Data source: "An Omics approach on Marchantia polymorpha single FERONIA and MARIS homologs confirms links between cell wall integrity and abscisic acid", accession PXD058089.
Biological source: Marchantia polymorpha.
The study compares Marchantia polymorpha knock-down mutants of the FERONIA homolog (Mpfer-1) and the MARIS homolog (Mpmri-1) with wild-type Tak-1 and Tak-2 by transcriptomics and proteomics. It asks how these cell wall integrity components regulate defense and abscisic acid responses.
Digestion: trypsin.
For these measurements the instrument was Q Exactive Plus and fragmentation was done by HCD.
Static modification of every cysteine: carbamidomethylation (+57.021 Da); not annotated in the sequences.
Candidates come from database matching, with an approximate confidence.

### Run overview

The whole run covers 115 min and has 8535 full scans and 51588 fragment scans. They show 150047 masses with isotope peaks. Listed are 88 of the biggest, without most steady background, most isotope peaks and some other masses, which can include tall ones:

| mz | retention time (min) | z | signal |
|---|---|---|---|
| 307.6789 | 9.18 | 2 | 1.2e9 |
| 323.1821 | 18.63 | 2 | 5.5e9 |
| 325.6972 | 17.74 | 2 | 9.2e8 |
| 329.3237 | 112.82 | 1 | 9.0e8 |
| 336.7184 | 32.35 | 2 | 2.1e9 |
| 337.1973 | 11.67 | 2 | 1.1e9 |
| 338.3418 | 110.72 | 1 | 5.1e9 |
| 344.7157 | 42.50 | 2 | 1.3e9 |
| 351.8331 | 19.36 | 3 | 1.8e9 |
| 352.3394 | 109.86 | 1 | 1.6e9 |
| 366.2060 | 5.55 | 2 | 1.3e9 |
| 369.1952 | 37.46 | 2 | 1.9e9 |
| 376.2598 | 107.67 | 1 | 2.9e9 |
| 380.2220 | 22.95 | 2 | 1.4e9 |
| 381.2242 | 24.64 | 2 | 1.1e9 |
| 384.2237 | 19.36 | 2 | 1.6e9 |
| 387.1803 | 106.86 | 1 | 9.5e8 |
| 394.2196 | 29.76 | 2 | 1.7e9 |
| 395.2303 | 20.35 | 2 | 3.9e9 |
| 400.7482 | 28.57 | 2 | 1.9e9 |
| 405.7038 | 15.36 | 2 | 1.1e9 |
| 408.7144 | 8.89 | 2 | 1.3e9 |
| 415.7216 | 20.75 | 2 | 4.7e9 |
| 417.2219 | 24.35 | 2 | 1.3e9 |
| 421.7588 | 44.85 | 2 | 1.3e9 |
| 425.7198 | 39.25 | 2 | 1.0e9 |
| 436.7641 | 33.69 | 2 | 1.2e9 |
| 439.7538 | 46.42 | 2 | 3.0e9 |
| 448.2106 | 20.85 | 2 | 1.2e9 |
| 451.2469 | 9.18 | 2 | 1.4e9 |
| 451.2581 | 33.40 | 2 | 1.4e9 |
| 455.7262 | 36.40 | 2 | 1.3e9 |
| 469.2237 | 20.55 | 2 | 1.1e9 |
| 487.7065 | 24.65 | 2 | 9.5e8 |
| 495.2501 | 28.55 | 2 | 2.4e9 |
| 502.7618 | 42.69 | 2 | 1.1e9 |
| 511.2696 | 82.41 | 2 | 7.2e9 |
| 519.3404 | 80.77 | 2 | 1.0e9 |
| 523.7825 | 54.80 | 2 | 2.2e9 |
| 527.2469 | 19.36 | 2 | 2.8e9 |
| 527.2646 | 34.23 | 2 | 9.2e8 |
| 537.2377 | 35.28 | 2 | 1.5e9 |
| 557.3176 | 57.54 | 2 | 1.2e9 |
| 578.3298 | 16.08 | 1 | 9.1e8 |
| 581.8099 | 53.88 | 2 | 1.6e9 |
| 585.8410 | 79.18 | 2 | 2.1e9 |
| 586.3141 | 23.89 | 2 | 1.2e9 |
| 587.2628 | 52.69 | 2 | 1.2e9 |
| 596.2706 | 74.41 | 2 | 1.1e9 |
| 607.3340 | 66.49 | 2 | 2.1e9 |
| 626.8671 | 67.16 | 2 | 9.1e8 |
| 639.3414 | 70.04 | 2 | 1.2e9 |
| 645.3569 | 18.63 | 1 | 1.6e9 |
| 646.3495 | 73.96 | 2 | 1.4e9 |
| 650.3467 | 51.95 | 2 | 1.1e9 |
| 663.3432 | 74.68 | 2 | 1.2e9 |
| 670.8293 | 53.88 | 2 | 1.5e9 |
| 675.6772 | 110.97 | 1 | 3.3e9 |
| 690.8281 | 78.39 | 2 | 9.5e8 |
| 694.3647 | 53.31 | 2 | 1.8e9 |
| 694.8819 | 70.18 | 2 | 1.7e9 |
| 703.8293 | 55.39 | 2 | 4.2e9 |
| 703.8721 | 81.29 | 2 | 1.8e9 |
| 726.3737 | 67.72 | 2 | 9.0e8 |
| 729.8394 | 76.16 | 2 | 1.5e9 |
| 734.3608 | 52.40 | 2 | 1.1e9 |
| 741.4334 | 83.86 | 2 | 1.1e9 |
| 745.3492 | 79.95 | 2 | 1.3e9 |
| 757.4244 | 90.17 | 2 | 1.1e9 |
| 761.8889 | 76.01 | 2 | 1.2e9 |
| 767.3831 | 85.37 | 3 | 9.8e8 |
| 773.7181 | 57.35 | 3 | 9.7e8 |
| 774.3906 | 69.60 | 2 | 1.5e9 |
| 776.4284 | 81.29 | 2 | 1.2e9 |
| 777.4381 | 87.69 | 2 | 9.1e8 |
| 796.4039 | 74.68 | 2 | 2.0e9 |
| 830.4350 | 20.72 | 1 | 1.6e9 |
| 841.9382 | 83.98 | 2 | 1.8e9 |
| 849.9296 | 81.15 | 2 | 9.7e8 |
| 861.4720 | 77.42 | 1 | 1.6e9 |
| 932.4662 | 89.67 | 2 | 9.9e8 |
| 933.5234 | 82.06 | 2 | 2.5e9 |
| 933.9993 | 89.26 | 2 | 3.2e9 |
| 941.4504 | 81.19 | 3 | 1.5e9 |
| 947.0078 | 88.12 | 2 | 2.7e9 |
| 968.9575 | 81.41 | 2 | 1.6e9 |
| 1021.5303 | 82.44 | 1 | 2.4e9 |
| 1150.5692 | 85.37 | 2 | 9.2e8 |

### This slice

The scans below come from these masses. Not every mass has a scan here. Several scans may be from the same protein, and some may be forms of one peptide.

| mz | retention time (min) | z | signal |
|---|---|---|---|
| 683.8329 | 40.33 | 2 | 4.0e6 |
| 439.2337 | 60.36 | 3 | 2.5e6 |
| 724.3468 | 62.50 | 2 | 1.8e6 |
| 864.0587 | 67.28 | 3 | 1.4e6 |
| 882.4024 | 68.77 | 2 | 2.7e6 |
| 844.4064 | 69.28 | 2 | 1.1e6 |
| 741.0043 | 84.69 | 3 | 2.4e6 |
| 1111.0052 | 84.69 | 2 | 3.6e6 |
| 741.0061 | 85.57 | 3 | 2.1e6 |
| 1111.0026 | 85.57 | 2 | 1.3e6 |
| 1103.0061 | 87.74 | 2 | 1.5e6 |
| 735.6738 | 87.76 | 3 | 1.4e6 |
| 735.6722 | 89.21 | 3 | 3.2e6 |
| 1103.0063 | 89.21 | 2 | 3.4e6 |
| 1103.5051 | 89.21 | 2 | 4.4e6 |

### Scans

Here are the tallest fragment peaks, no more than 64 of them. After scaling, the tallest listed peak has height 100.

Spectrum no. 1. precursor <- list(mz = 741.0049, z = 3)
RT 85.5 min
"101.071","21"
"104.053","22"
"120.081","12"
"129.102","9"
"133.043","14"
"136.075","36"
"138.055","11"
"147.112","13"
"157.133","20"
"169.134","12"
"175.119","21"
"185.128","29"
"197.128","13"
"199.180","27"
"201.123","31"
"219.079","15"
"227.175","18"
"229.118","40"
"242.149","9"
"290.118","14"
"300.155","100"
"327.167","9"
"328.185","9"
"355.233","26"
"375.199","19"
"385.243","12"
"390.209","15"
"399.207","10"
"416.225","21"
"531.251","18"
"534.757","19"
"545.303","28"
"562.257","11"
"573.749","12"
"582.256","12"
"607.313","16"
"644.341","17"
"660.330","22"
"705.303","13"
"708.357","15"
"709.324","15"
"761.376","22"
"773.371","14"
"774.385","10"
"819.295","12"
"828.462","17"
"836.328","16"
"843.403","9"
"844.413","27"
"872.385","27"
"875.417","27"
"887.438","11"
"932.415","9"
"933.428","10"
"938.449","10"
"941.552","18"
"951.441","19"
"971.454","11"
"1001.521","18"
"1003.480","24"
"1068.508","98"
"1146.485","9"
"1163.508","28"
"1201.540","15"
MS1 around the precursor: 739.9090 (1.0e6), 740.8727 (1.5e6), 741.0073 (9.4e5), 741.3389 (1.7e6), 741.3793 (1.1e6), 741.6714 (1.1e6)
Explained peaks: {"imm(Q)": 101.07, "imm(M)": 104.05, "y1-H2O": 129.10, "imm(Y)": 136.08, "y1": 147.11, "b2": 219.08, "b3": 290.12, "y3-NH3": 390.21, "y5": 607.31, "b7": 705.30, "y6": 708.36, "y8-H2O": 933.43, "y8": 951.44, "y10": 1201.54}
Suggested sequence: AM[Oxidation]ALNMGMLASYDQTAEM[Oxidation]LK [90%]

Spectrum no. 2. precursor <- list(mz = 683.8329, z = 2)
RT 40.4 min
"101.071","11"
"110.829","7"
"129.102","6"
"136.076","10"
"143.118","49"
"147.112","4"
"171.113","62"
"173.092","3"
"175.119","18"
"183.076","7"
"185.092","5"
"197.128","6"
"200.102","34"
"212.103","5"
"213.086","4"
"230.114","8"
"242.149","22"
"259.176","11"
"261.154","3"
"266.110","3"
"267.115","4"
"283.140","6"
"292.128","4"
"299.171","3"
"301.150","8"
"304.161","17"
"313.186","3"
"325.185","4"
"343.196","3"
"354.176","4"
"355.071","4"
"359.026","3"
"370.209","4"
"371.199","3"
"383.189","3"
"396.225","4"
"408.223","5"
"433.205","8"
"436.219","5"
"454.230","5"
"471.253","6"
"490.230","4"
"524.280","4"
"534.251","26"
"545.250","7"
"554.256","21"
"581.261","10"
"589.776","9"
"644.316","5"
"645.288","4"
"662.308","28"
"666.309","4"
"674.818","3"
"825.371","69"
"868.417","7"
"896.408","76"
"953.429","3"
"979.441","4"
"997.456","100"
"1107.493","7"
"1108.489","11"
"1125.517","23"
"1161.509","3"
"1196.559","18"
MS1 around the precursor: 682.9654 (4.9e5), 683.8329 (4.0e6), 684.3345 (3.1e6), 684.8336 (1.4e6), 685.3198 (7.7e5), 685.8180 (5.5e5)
Explained peaks: {"imm(Q)": 101.07, "imm(Y)": 136.08, "a2": 143.12, "b2": 171.11, "int TA": 173.09, "y1": 175.12, "int AQ": 200.10, "int QT-H2O": 212.10, "int QT": 230.11, "b3": 242.15, "int AQT-H2O": 283.14, "int YQ": 292.13, "int AQT": 301.15, "y2": 304.16, "int LAQ": 313.19, "b4": 370.21, "y3": 433.21, "b5-NH3": 454.23, "b5": 471.25, "y8-H2O++": 490.23, "b6-H2O": 524.28, "y4": 534.25, "y9-H2O++": 554.26, "y10-H2O++": 589.78, "y5-NH3": 645.29, "y5": 662.31, "y6": 825.37, "y7": 896.41, "y8-H2O": 979.44, "y8": 997.46, "y9-NH3": 1108.49, "y9": 1125.52, "y10": 1196.56}
Suggested sequence: GLAQTAYQTEER [99%]

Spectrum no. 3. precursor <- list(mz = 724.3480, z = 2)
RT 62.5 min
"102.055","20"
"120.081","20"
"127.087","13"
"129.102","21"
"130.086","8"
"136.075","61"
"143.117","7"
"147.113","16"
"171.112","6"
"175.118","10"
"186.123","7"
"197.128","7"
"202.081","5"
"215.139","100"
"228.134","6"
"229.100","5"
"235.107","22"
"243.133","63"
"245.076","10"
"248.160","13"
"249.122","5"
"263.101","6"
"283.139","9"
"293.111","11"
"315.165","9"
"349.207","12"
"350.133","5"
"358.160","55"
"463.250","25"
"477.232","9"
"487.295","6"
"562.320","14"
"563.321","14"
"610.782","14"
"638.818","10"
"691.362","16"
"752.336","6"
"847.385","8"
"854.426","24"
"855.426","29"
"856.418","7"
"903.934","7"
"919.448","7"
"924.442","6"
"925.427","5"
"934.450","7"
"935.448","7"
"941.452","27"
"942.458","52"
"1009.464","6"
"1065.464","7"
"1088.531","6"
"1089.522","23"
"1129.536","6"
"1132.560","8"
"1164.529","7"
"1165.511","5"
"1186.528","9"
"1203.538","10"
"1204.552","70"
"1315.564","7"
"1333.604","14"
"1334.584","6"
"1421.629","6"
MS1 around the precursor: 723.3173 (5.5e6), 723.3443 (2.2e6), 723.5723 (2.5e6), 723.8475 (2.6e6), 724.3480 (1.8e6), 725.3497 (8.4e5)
Explained peaks: {"imm(E)": 102.06, "imm(F)": 120.08, "y1-H2O": 129.10, "y1-NH3": 130.09, "imm(Y)": 136.08, "y1": 147.11, "a2": 215.14, "int FS": 235.11, "b2": 243.13, "int ED": 245.08, "y2": 248.16, "int DF": 263.10, "int YE": 293.11, "int VNT": 315.17, "y3": 349.21, "int DFS": 350.13, "b3": 358.16, "y4": 463.25, "y5": 562.32, "y5 13C": 563.32, "y6": 691.36, "y7": 854.43, "y7 13C": 855.43, "y8": 941.45, "y8 13C": 942.46, "y9": 1088.53, "y10-NH3": 1186.53, "y10": 1203.54, "y11-NH3": 1315.56}
Suggested sequence: LEDFSYEVNTTK selected as M+2 [99%]

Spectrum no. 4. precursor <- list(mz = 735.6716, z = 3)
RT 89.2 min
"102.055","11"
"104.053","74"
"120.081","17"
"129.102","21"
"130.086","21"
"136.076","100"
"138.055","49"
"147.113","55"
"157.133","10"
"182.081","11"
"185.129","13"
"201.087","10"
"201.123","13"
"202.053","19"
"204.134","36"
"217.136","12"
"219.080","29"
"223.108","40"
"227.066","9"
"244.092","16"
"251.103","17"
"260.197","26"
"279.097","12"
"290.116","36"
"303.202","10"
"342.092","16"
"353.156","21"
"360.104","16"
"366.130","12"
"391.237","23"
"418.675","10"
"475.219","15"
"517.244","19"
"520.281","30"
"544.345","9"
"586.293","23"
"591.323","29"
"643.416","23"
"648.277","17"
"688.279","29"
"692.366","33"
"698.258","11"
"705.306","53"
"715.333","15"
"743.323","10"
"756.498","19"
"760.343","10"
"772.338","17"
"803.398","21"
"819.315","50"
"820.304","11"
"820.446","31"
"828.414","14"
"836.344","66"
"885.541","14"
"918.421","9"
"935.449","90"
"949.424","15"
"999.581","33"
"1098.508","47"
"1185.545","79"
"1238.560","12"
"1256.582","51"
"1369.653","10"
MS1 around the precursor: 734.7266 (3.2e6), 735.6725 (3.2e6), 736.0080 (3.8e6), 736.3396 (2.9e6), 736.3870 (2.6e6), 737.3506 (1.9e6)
Against scan 1, the neutral mass is about 16.00 Da lighter. Recurring here: scan 1's b2, b3, b7 and y1. Shifted by that mass: scan 1's y5 to 591.32, y6 to 692.37, y8 to 935.45, y10 to 1185.55.
Explained peaks: {"imm(E)": 102.06, "imm(M)": 104.05, "y1-H2O": 129.10, "y1-NH3": 130.09, "imm(Y)": 136.08, "y1": 147.11, "int AL-CO": 157.13, "int AL": 185.13, "int AE": 201.09, "b2": 219.08, "int SY-CO": 223.11, "int DQ": 244.09, "int SY": 251.10, "y2": 260.20, "int YD": 279.10, "b3": 290.12, "int SYD": 366.13, "y3": 391.24, "b5": 517.24, "y4": 520.28, "y5": 591.32, "b6": 648.28, "b7-NH3": 688.28, "y6": 692.37, "b7": 705.31, "y7-NH3": 803.40, "b8-NH3": 819.32, "b8": 836.34, "y8-NH3": 918.42, "y8": 935.45, "b9": 949.42, "y9": 1098.51, "y10": 1185.55, "y11-H2O": 1238.56, "y11": 1256.58, "y12": 1369.65}
Suggested sequence: AM[Oxidation]ALNMGMLASYDQTAEMLK [99%]
Likely also present: EDDLNEIVQLVGK (2+, m/z 736.39): y2 204.13, y3 303.20, b3 360.10, y5 544.35, y6 643.42, y7 756.50, y8 885.54, y9 999.58

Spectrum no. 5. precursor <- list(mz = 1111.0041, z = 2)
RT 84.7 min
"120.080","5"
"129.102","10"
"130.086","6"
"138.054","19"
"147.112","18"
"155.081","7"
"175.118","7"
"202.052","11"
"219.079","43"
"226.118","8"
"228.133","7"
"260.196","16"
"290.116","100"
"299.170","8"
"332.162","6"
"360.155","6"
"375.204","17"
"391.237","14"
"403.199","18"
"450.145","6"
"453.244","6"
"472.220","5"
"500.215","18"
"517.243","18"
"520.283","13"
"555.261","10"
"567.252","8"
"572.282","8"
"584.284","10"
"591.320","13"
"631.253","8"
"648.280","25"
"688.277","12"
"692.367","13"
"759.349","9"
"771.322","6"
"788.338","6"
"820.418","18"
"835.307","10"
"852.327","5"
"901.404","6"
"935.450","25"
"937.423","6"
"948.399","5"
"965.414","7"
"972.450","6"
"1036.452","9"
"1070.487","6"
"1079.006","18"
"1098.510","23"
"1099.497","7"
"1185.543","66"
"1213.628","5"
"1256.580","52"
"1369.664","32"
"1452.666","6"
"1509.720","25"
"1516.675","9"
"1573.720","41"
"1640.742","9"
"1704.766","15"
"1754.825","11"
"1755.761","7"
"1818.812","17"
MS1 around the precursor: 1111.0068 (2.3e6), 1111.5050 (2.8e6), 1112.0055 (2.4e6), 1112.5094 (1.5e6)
The same neutral mass as scan 1, at another charge. A modification may sit on another residue here, which would move the fragments between the two sites. Shared peaks include scan 1's b2, b3 and y1.
Explained peaks: {"y1-H2O": 129.10, "y1-NH3": 130.09, "y1": 147.11, "b2-CH4SO": 155.08, "b2": 219.08, "b3-CH4SO": 226.12, "int LN": 228.13, "y2": 260.20, "b3": 290.12, "int ALN": 299.17, "int M[Oxidation]AL": 332.16, "a4": 375.20, "y3": 391.24, "b4": 403.20, "int NMGM[Oxidation]": 450.15, "b5-CH4SO": 453.24, "b5-NH3": 500.22, "b5": 517.24, "y4": 520.28, "b6-CH4SO": 584.28, "y5": 591.32, "b6-NH3": 631.25, "b6": 648.28, "b7-NH3": 688.28, "y6": 692.37, "b8-CH4SO": 788.34, "y7": 820.42, "b8-NH3": 835.31, "b8": 852.33, "y16-NH3++": 901.40, "y8": 935.45, "a9": 937.42, "b9-NH3": 948.40, "b9": 965.41, "b10": 1036.45, "prec-CH4SO++": 1079.01, "y9": 1098.51, "y10": 1185.54, "y11": 1256.58, "y12": 1369.66, "y14-CH4SO": 1509.72, "y13": 1516.68, "y14": 1573.72, "y15": 1704.77, "y16": 1818.81}
Suggested sequence: AM[Oxidation]ALNMGM[Oxidation]LASYDQTAEMLK [99%]

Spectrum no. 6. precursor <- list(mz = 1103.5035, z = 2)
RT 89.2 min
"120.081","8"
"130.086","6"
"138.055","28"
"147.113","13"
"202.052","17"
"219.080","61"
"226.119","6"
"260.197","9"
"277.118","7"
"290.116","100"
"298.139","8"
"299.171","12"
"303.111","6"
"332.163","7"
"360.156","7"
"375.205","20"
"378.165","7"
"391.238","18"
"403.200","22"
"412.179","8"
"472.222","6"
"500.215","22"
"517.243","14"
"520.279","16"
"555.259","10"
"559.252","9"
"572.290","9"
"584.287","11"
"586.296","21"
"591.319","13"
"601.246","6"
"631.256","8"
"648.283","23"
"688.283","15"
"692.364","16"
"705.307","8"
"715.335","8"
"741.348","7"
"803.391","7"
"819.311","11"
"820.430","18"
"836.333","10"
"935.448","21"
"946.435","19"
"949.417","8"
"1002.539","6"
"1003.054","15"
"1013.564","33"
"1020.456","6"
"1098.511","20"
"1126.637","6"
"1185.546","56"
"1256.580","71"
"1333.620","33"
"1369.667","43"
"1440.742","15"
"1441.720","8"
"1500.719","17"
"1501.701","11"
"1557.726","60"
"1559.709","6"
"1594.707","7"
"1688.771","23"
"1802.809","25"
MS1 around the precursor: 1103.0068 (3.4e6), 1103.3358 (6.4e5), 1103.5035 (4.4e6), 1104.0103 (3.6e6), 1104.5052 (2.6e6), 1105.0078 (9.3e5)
Explained peaks: {"y1-NH3": 130.09, "y1": 147.11, "b2": 219.08, "b3-CH4SO": 226.12, "y2": 260.20, "b3": 290.12, "int ALN": 299.17, "int NMG": 303.11, "int M[Oxidation]AL": 332.16, "a4": 375.21, "y3": 391.24, "b4": 403.20, "b5-NH3": 500.22, "b5": 517.24, "y4": 520.28, "b6-CH4SO": 584.29, "y5": 591.32, "b6-NH3": 631.26, "b6": 648.28, "b7-NH3": 688.28, "y6": 692.36, "b7": 705.31, "y7-NH3": 803.39, "b8-NH3": 819.31, "y8": 935.45, "b10": 1020.46, "y9": 1098.51, "y10": 1185.55, "y11": 1256.58, "y12": 1369.67, "y14": 1557.73, "y15": 1688.77, "y16": 1802.81}
Suggested sequence: AM[Oxidation]ALNMGMLASYDQTAEMLK selected as M+1 [99%]

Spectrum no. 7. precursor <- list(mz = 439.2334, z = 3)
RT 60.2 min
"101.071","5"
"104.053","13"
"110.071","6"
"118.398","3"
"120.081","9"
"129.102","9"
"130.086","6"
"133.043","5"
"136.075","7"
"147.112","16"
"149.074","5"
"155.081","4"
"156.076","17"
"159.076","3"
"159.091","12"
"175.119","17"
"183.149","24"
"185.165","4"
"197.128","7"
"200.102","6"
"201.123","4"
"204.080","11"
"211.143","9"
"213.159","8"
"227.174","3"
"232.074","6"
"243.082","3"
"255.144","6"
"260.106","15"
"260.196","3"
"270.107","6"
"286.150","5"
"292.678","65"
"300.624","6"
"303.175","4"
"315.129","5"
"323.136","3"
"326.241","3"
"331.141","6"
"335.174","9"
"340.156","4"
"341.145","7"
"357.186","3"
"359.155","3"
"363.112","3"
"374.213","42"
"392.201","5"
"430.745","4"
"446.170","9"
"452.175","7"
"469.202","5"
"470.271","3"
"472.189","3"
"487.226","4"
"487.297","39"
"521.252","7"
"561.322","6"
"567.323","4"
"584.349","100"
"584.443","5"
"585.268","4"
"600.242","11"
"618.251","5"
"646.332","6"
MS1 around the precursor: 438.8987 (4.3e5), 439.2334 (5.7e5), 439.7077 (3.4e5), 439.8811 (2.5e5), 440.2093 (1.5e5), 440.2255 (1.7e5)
Explained peaks: {"imm(Q)": 101.07, "imm(M)": 104.05, "y1": 175.12, "int LP-CO": 183.15, "int QA": 200.10, "int LP": 211.14, "b2-NH3": 243.08, "b2": 260.11, "y2-NH3": 286.15, "y5++": 292.68, "y2": 303.18, "int QAD": 315.13, "b3": 331.14, "y3-NH3": 357.19, "int ADAT": 359.16, "y3": 374.21, "b4": 446.17, "y4-NH3": 470.27, "y4": 487.30, "y5-NH3": 567.32, "y5": 584.35, "b6-H2O": 600.24, "b6": 618.25}
Suggested sequence: MQADATLPLAQR selected as M+1 [99%]

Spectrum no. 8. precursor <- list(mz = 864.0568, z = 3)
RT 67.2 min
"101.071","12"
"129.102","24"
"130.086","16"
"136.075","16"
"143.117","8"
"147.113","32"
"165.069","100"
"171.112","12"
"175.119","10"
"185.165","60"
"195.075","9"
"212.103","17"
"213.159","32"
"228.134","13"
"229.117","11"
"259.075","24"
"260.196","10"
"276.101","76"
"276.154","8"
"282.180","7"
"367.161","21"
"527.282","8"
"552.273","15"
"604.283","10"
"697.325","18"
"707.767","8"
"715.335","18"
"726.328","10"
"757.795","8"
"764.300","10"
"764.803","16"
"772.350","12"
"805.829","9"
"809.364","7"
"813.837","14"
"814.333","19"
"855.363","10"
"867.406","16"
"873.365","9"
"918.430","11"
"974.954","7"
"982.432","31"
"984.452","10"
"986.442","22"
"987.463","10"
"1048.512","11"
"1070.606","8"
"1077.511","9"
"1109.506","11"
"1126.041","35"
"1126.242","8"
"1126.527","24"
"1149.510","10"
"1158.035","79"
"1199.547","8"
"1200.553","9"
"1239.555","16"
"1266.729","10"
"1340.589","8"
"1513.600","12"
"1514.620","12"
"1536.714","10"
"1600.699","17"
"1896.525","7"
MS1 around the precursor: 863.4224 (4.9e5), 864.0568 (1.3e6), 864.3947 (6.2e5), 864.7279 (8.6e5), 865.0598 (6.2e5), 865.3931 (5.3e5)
Explained peaks: {"imm(Q)": 101.07, "y1-H2O": 129.10, "y1-NH3": 130.09, "imm(Y)": 136.08, "y1": 147.11, "b2-CH4SO": 212.10, "b2-NH3": 259.08, "y2": 260.20, "b2": 276.10, "int PGPD": 367.16, "int PGPDGK": 552.27, "b8-H2O": 809.36, "y7": 867.41, "y8-CH4SO": 918.43, "y17++": 974.95, "y8": 982.43, "y9-H2O": 1077.51, "y20++": 1109.51, "y21-CH4SO++": 1126.04, "y21-NH3++": 1149.51, "y21++": 1158.04, "y11": 1239.56}
Suggested sequence: M[Oxidation]QPGPDGKYPYTGSIDCAM[Oxidation]QTLK [90%]

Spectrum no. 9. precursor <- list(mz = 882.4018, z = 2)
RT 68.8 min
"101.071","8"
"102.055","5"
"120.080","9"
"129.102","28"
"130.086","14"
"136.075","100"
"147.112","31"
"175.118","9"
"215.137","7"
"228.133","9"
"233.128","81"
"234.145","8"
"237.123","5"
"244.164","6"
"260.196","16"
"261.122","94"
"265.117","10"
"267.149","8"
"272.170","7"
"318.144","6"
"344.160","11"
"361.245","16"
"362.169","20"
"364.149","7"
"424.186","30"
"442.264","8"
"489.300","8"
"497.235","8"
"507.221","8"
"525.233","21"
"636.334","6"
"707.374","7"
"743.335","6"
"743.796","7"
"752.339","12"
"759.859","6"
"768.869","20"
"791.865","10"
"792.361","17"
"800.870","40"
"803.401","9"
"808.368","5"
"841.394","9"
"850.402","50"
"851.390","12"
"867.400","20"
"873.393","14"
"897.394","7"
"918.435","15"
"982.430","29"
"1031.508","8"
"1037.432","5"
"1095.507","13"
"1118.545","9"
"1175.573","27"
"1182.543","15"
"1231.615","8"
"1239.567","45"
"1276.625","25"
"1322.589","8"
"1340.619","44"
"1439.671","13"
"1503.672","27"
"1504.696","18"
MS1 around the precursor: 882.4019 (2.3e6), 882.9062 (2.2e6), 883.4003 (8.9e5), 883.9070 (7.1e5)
Relative to scan 8, this peptide measures about 826.36 Da lighter. Shared peaks include that scan's y1, y2, y7, y8 and y11.
Explained peaks: {"imm(Q)": 101.07, "y1-H2O": 129.10, "y1-NH3": 130.09, "imm(Y)": 136.08, "y1": 147.11, "int TL": 215.14, "a2": 233.13, "int YT-CO": 237.12, "y2": 260.20, "b2": 261.12, "int YT": 265.12, "int PYT-H2O": 344.16, "y3": 361.25, "int PYT": 362.17, "b3": 424.19, "y4": 489.30, "a4": 497.24, "b4-H2O": 507.22, "b4": 525.23, "y5": 636.33, "y6": 707.37, "y13-H2O++": 743.34, "y13++": 752.34, "y14-CH4SO++": 768.87, "y14-H2O++": 791.87, "y14-NH3++": 792.36, "y14++": 800.87, "y7-CH4SO": 803.40, "prec-CH4SO++": 850.40, "y7": 867.40, "prec-H2O++": 873.39, "b8": 897.39, "y8-CH4SO": 918.44, "y8": 982.43, "y9": 1095.51, "y10-CH4SO": 1118.55, "y11-CH4SO": 1175.57, "y10": 1182.54, "y11": 1239.57, "y12-H2O": 1322.59, "y12": 1340.62, "y13-CH4SO": 1439.67, "y13": 1503.67}
Suggested sequence: YPYTGSIDCAM[Oxidation]QTLK [99%]

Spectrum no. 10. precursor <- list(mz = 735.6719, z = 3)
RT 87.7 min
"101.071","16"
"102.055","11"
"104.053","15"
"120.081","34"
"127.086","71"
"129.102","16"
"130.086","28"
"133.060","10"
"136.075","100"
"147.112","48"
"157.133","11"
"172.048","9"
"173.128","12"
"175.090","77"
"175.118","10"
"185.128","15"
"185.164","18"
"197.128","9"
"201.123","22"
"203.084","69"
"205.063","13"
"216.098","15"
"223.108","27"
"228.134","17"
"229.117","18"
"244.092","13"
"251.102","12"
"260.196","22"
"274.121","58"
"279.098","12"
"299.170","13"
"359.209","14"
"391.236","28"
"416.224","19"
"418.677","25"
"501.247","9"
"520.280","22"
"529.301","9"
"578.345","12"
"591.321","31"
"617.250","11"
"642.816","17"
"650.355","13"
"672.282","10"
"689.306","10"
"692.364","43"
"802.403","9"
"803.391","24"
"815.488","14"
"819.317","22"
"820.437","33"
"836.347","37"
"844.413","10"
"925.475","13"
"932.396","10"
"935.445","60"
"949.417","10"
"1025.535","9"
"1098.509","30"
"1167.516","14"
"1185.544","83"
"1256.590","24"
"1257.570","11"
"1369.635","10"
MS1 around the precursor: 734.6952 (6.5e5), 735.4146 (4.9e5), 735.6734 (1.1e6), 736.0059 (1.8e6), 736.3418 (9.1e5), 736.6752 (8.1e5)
Same precursor as scan 4, but 2 min earlier. A modification may sit on another residue here, which would move the fragments between the two sites. The peaks in common include that scan's y3, y4, y5, y6, y8, y9, y10 and y11.
Explained peaks: {"imm(Q)": 101.07, "imm(E)": 102.06, "imm(M)": 104.05, "y1-H2O": 129.10, "y1-NH3": 130.09, "imm(Y)": 136.08, "y1": 147.11, "int AL-CO": 157.13, "a2": 175.09, "int AL": 185.13, "b2": 203.08, "int GM[Oxidation]": 205.06, "int DQ-CO": 216.10, "int SY-CO": 223.11, "int LN": 228.13, "int DQ": 244.09, "int SY": 251.10, "y2": 260.20, "b3": 274.12, "int YD": 279.10, "int ALN": 299.17, "y3": 391.24, "b5": 501.25, "y4": 520.28, "y5": 591.32, "b7-NH3": 672.28, "b7": 689.31, "y6": 692.36, "y7-H2O": 802.40, "y7-NH3": 803.39, "b8-NH3": 819.32, "b8": 836.35, "b9-NH3": 932.40, "y8": 935.45, "b9": 949.42, "y9": 1098.51, "y10-H2O": 1167.52, "y10": 1185.54, "y11": 1256.59}
Suggested sequence: AMALNMGM[Oxidation]LASYDQTAEMLK [95%]

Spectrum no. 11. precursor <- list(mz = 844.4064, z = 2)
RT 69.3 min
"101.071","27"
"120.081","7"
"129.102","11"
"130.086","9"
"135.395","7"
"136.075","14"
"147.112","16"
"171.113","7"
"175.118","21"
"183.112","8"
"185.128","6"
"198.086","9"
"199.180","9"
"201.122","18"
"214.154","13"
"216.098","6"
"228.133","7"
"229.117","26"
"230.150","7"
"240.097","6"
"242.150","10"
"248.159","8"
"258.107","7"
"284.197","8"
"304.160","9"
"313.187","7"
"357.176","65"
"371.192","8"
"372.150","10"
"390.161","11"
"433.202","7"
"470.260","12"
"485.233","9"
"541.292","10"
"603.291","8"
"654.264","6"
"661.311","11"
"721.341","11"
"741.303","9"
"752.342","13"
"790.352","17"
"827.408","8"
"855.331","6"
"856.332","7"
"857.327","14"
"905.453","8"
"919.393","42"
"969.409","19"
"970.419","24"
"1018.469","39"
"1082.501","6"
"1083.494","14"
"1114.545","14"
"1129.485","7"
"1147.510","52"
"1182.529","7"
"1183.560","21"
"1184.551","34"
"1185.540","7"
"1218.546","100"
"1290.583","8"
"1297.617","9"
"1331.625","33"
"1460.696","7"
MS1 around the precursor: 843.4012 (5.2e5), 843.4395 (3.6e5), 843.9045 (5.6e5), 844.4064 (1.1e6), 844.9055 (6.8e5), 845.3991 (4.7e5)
Explained peaks: {"imm(Q)": 101.07, "y1": 175.12, "int IA": 185.13, "a2": 201.12, "int QI-CO": 214.15, "b2": 229.12, "int EQ-H2O": 240.10, "int QI": 242.15, "int EQ": 258.11, "y2": 304.16, "int QIA": 313.19, "b3": 357.18, "int EQI": 371.19, "y3": 433.20, "b4": 470.26, "b5": 541.29, "y5": 661.31, "y12-H2O++": 721.34, "y6": 790.35, "y7": 919.39, "y8": 1018.47, "y9-H2O": 1129.49, "y9": 1147.51, "y10": 1218.55, "y11": 1331.63}
Suggested sequence: VEQIAEVEEVEEER [99%]

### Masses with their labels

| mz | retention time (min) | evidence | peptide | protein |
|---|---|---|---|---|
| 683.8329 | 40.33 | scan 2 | GLAQTAYQTEER | Uncharacterized protein (A0A176W0C1) |
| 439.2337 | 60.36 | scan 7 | MQADATLPLAQR selected as M+1 | Uncharacterized protein (A0A176VUL2) |
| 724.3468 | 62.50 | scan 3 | LEDFSYEVNTTK selected as M+2 | Uncharacterized protein (A0A176W0C1) |
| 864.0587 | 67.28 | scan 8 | M[Oxidation]QPGPDGKYPYTGSIDCAM[Oxidation]QTLK | Uncharacterized protein (A0A176VUL2) |
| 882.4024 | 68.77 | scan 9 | YPYTGSIDCAM[Oxidation]QTLK | Uncharacterized protein (A0A176VUL2) |
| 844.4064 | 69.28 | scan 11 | VEQIAEVEEVEEER | Uncharacterized protein (A0A176W0C1) |
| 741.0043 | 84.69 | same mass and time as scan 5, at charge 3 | AM[Oxidation]ALNMGM[Oxidation]LASYDQTAEMLK | Uncharacterized protein (A0A176VUL2) |
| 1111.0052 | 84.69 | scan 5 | AM[Oxidation]ALNMGM[Oxidation]LASYDQTAEMLK | Uncharacterized protein (A0A176VUL2) |
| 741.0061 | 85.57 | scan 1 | AM[Oxidation]ALNMGMLASYDQTAEM[Oxidation]LK | Uncharacterized protein (A0A176VUL2) |
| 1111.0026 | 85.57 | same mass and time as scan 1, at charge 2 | AM[Oxidation]ALNMGMLASYDQTAEM[Oxidation]LK | Uncharacterized protein (A0A176VUL2) |
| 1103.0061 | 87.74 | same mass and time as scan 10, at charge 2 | AMALNMGM[Oxidation]LASYDQTAEMLK | Uncharacterized protein (A0A176VUL2) |
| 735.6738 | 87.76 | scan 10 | AMALNMGM[Oxidation]LASYDQTAEMLK | Uncharacterized protein (A0A176VUL2) |
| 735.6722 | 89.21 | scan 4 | AM[Oxidation]ALNMGMLASYDQTAEMLK | Uncharacterized protein (A0A176VUL2) |
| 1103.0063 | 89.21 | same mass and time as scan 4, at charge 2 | AM[Oxidation]ALNMGMLASYDQTAEMLK | Uncharacterized protein (A0A176VUL2) |
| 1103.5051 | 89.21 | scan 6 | AM[Oxidation]ALNMGMLASYDQTAEMLK selected as M+1 | Uncharacterized protein (A0A176VUL2) |

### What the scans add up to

- Scans 1, 4, 5, 6, 7, 8, 9 and 10: 4 peptides of Uncharacterized protein (AXG93_1615s1000, A0A176VUL2). These scans cover residues 138-149, 182-201 and 239-261 of its 302 residues.
- Scans 2, 3 and 11: 3 peptides of Uncharacterized protein (AXG93_815s1620, A0A176W0C1). These scans cover residues 141-152, 286-299 and 564-575 of its 973 residues.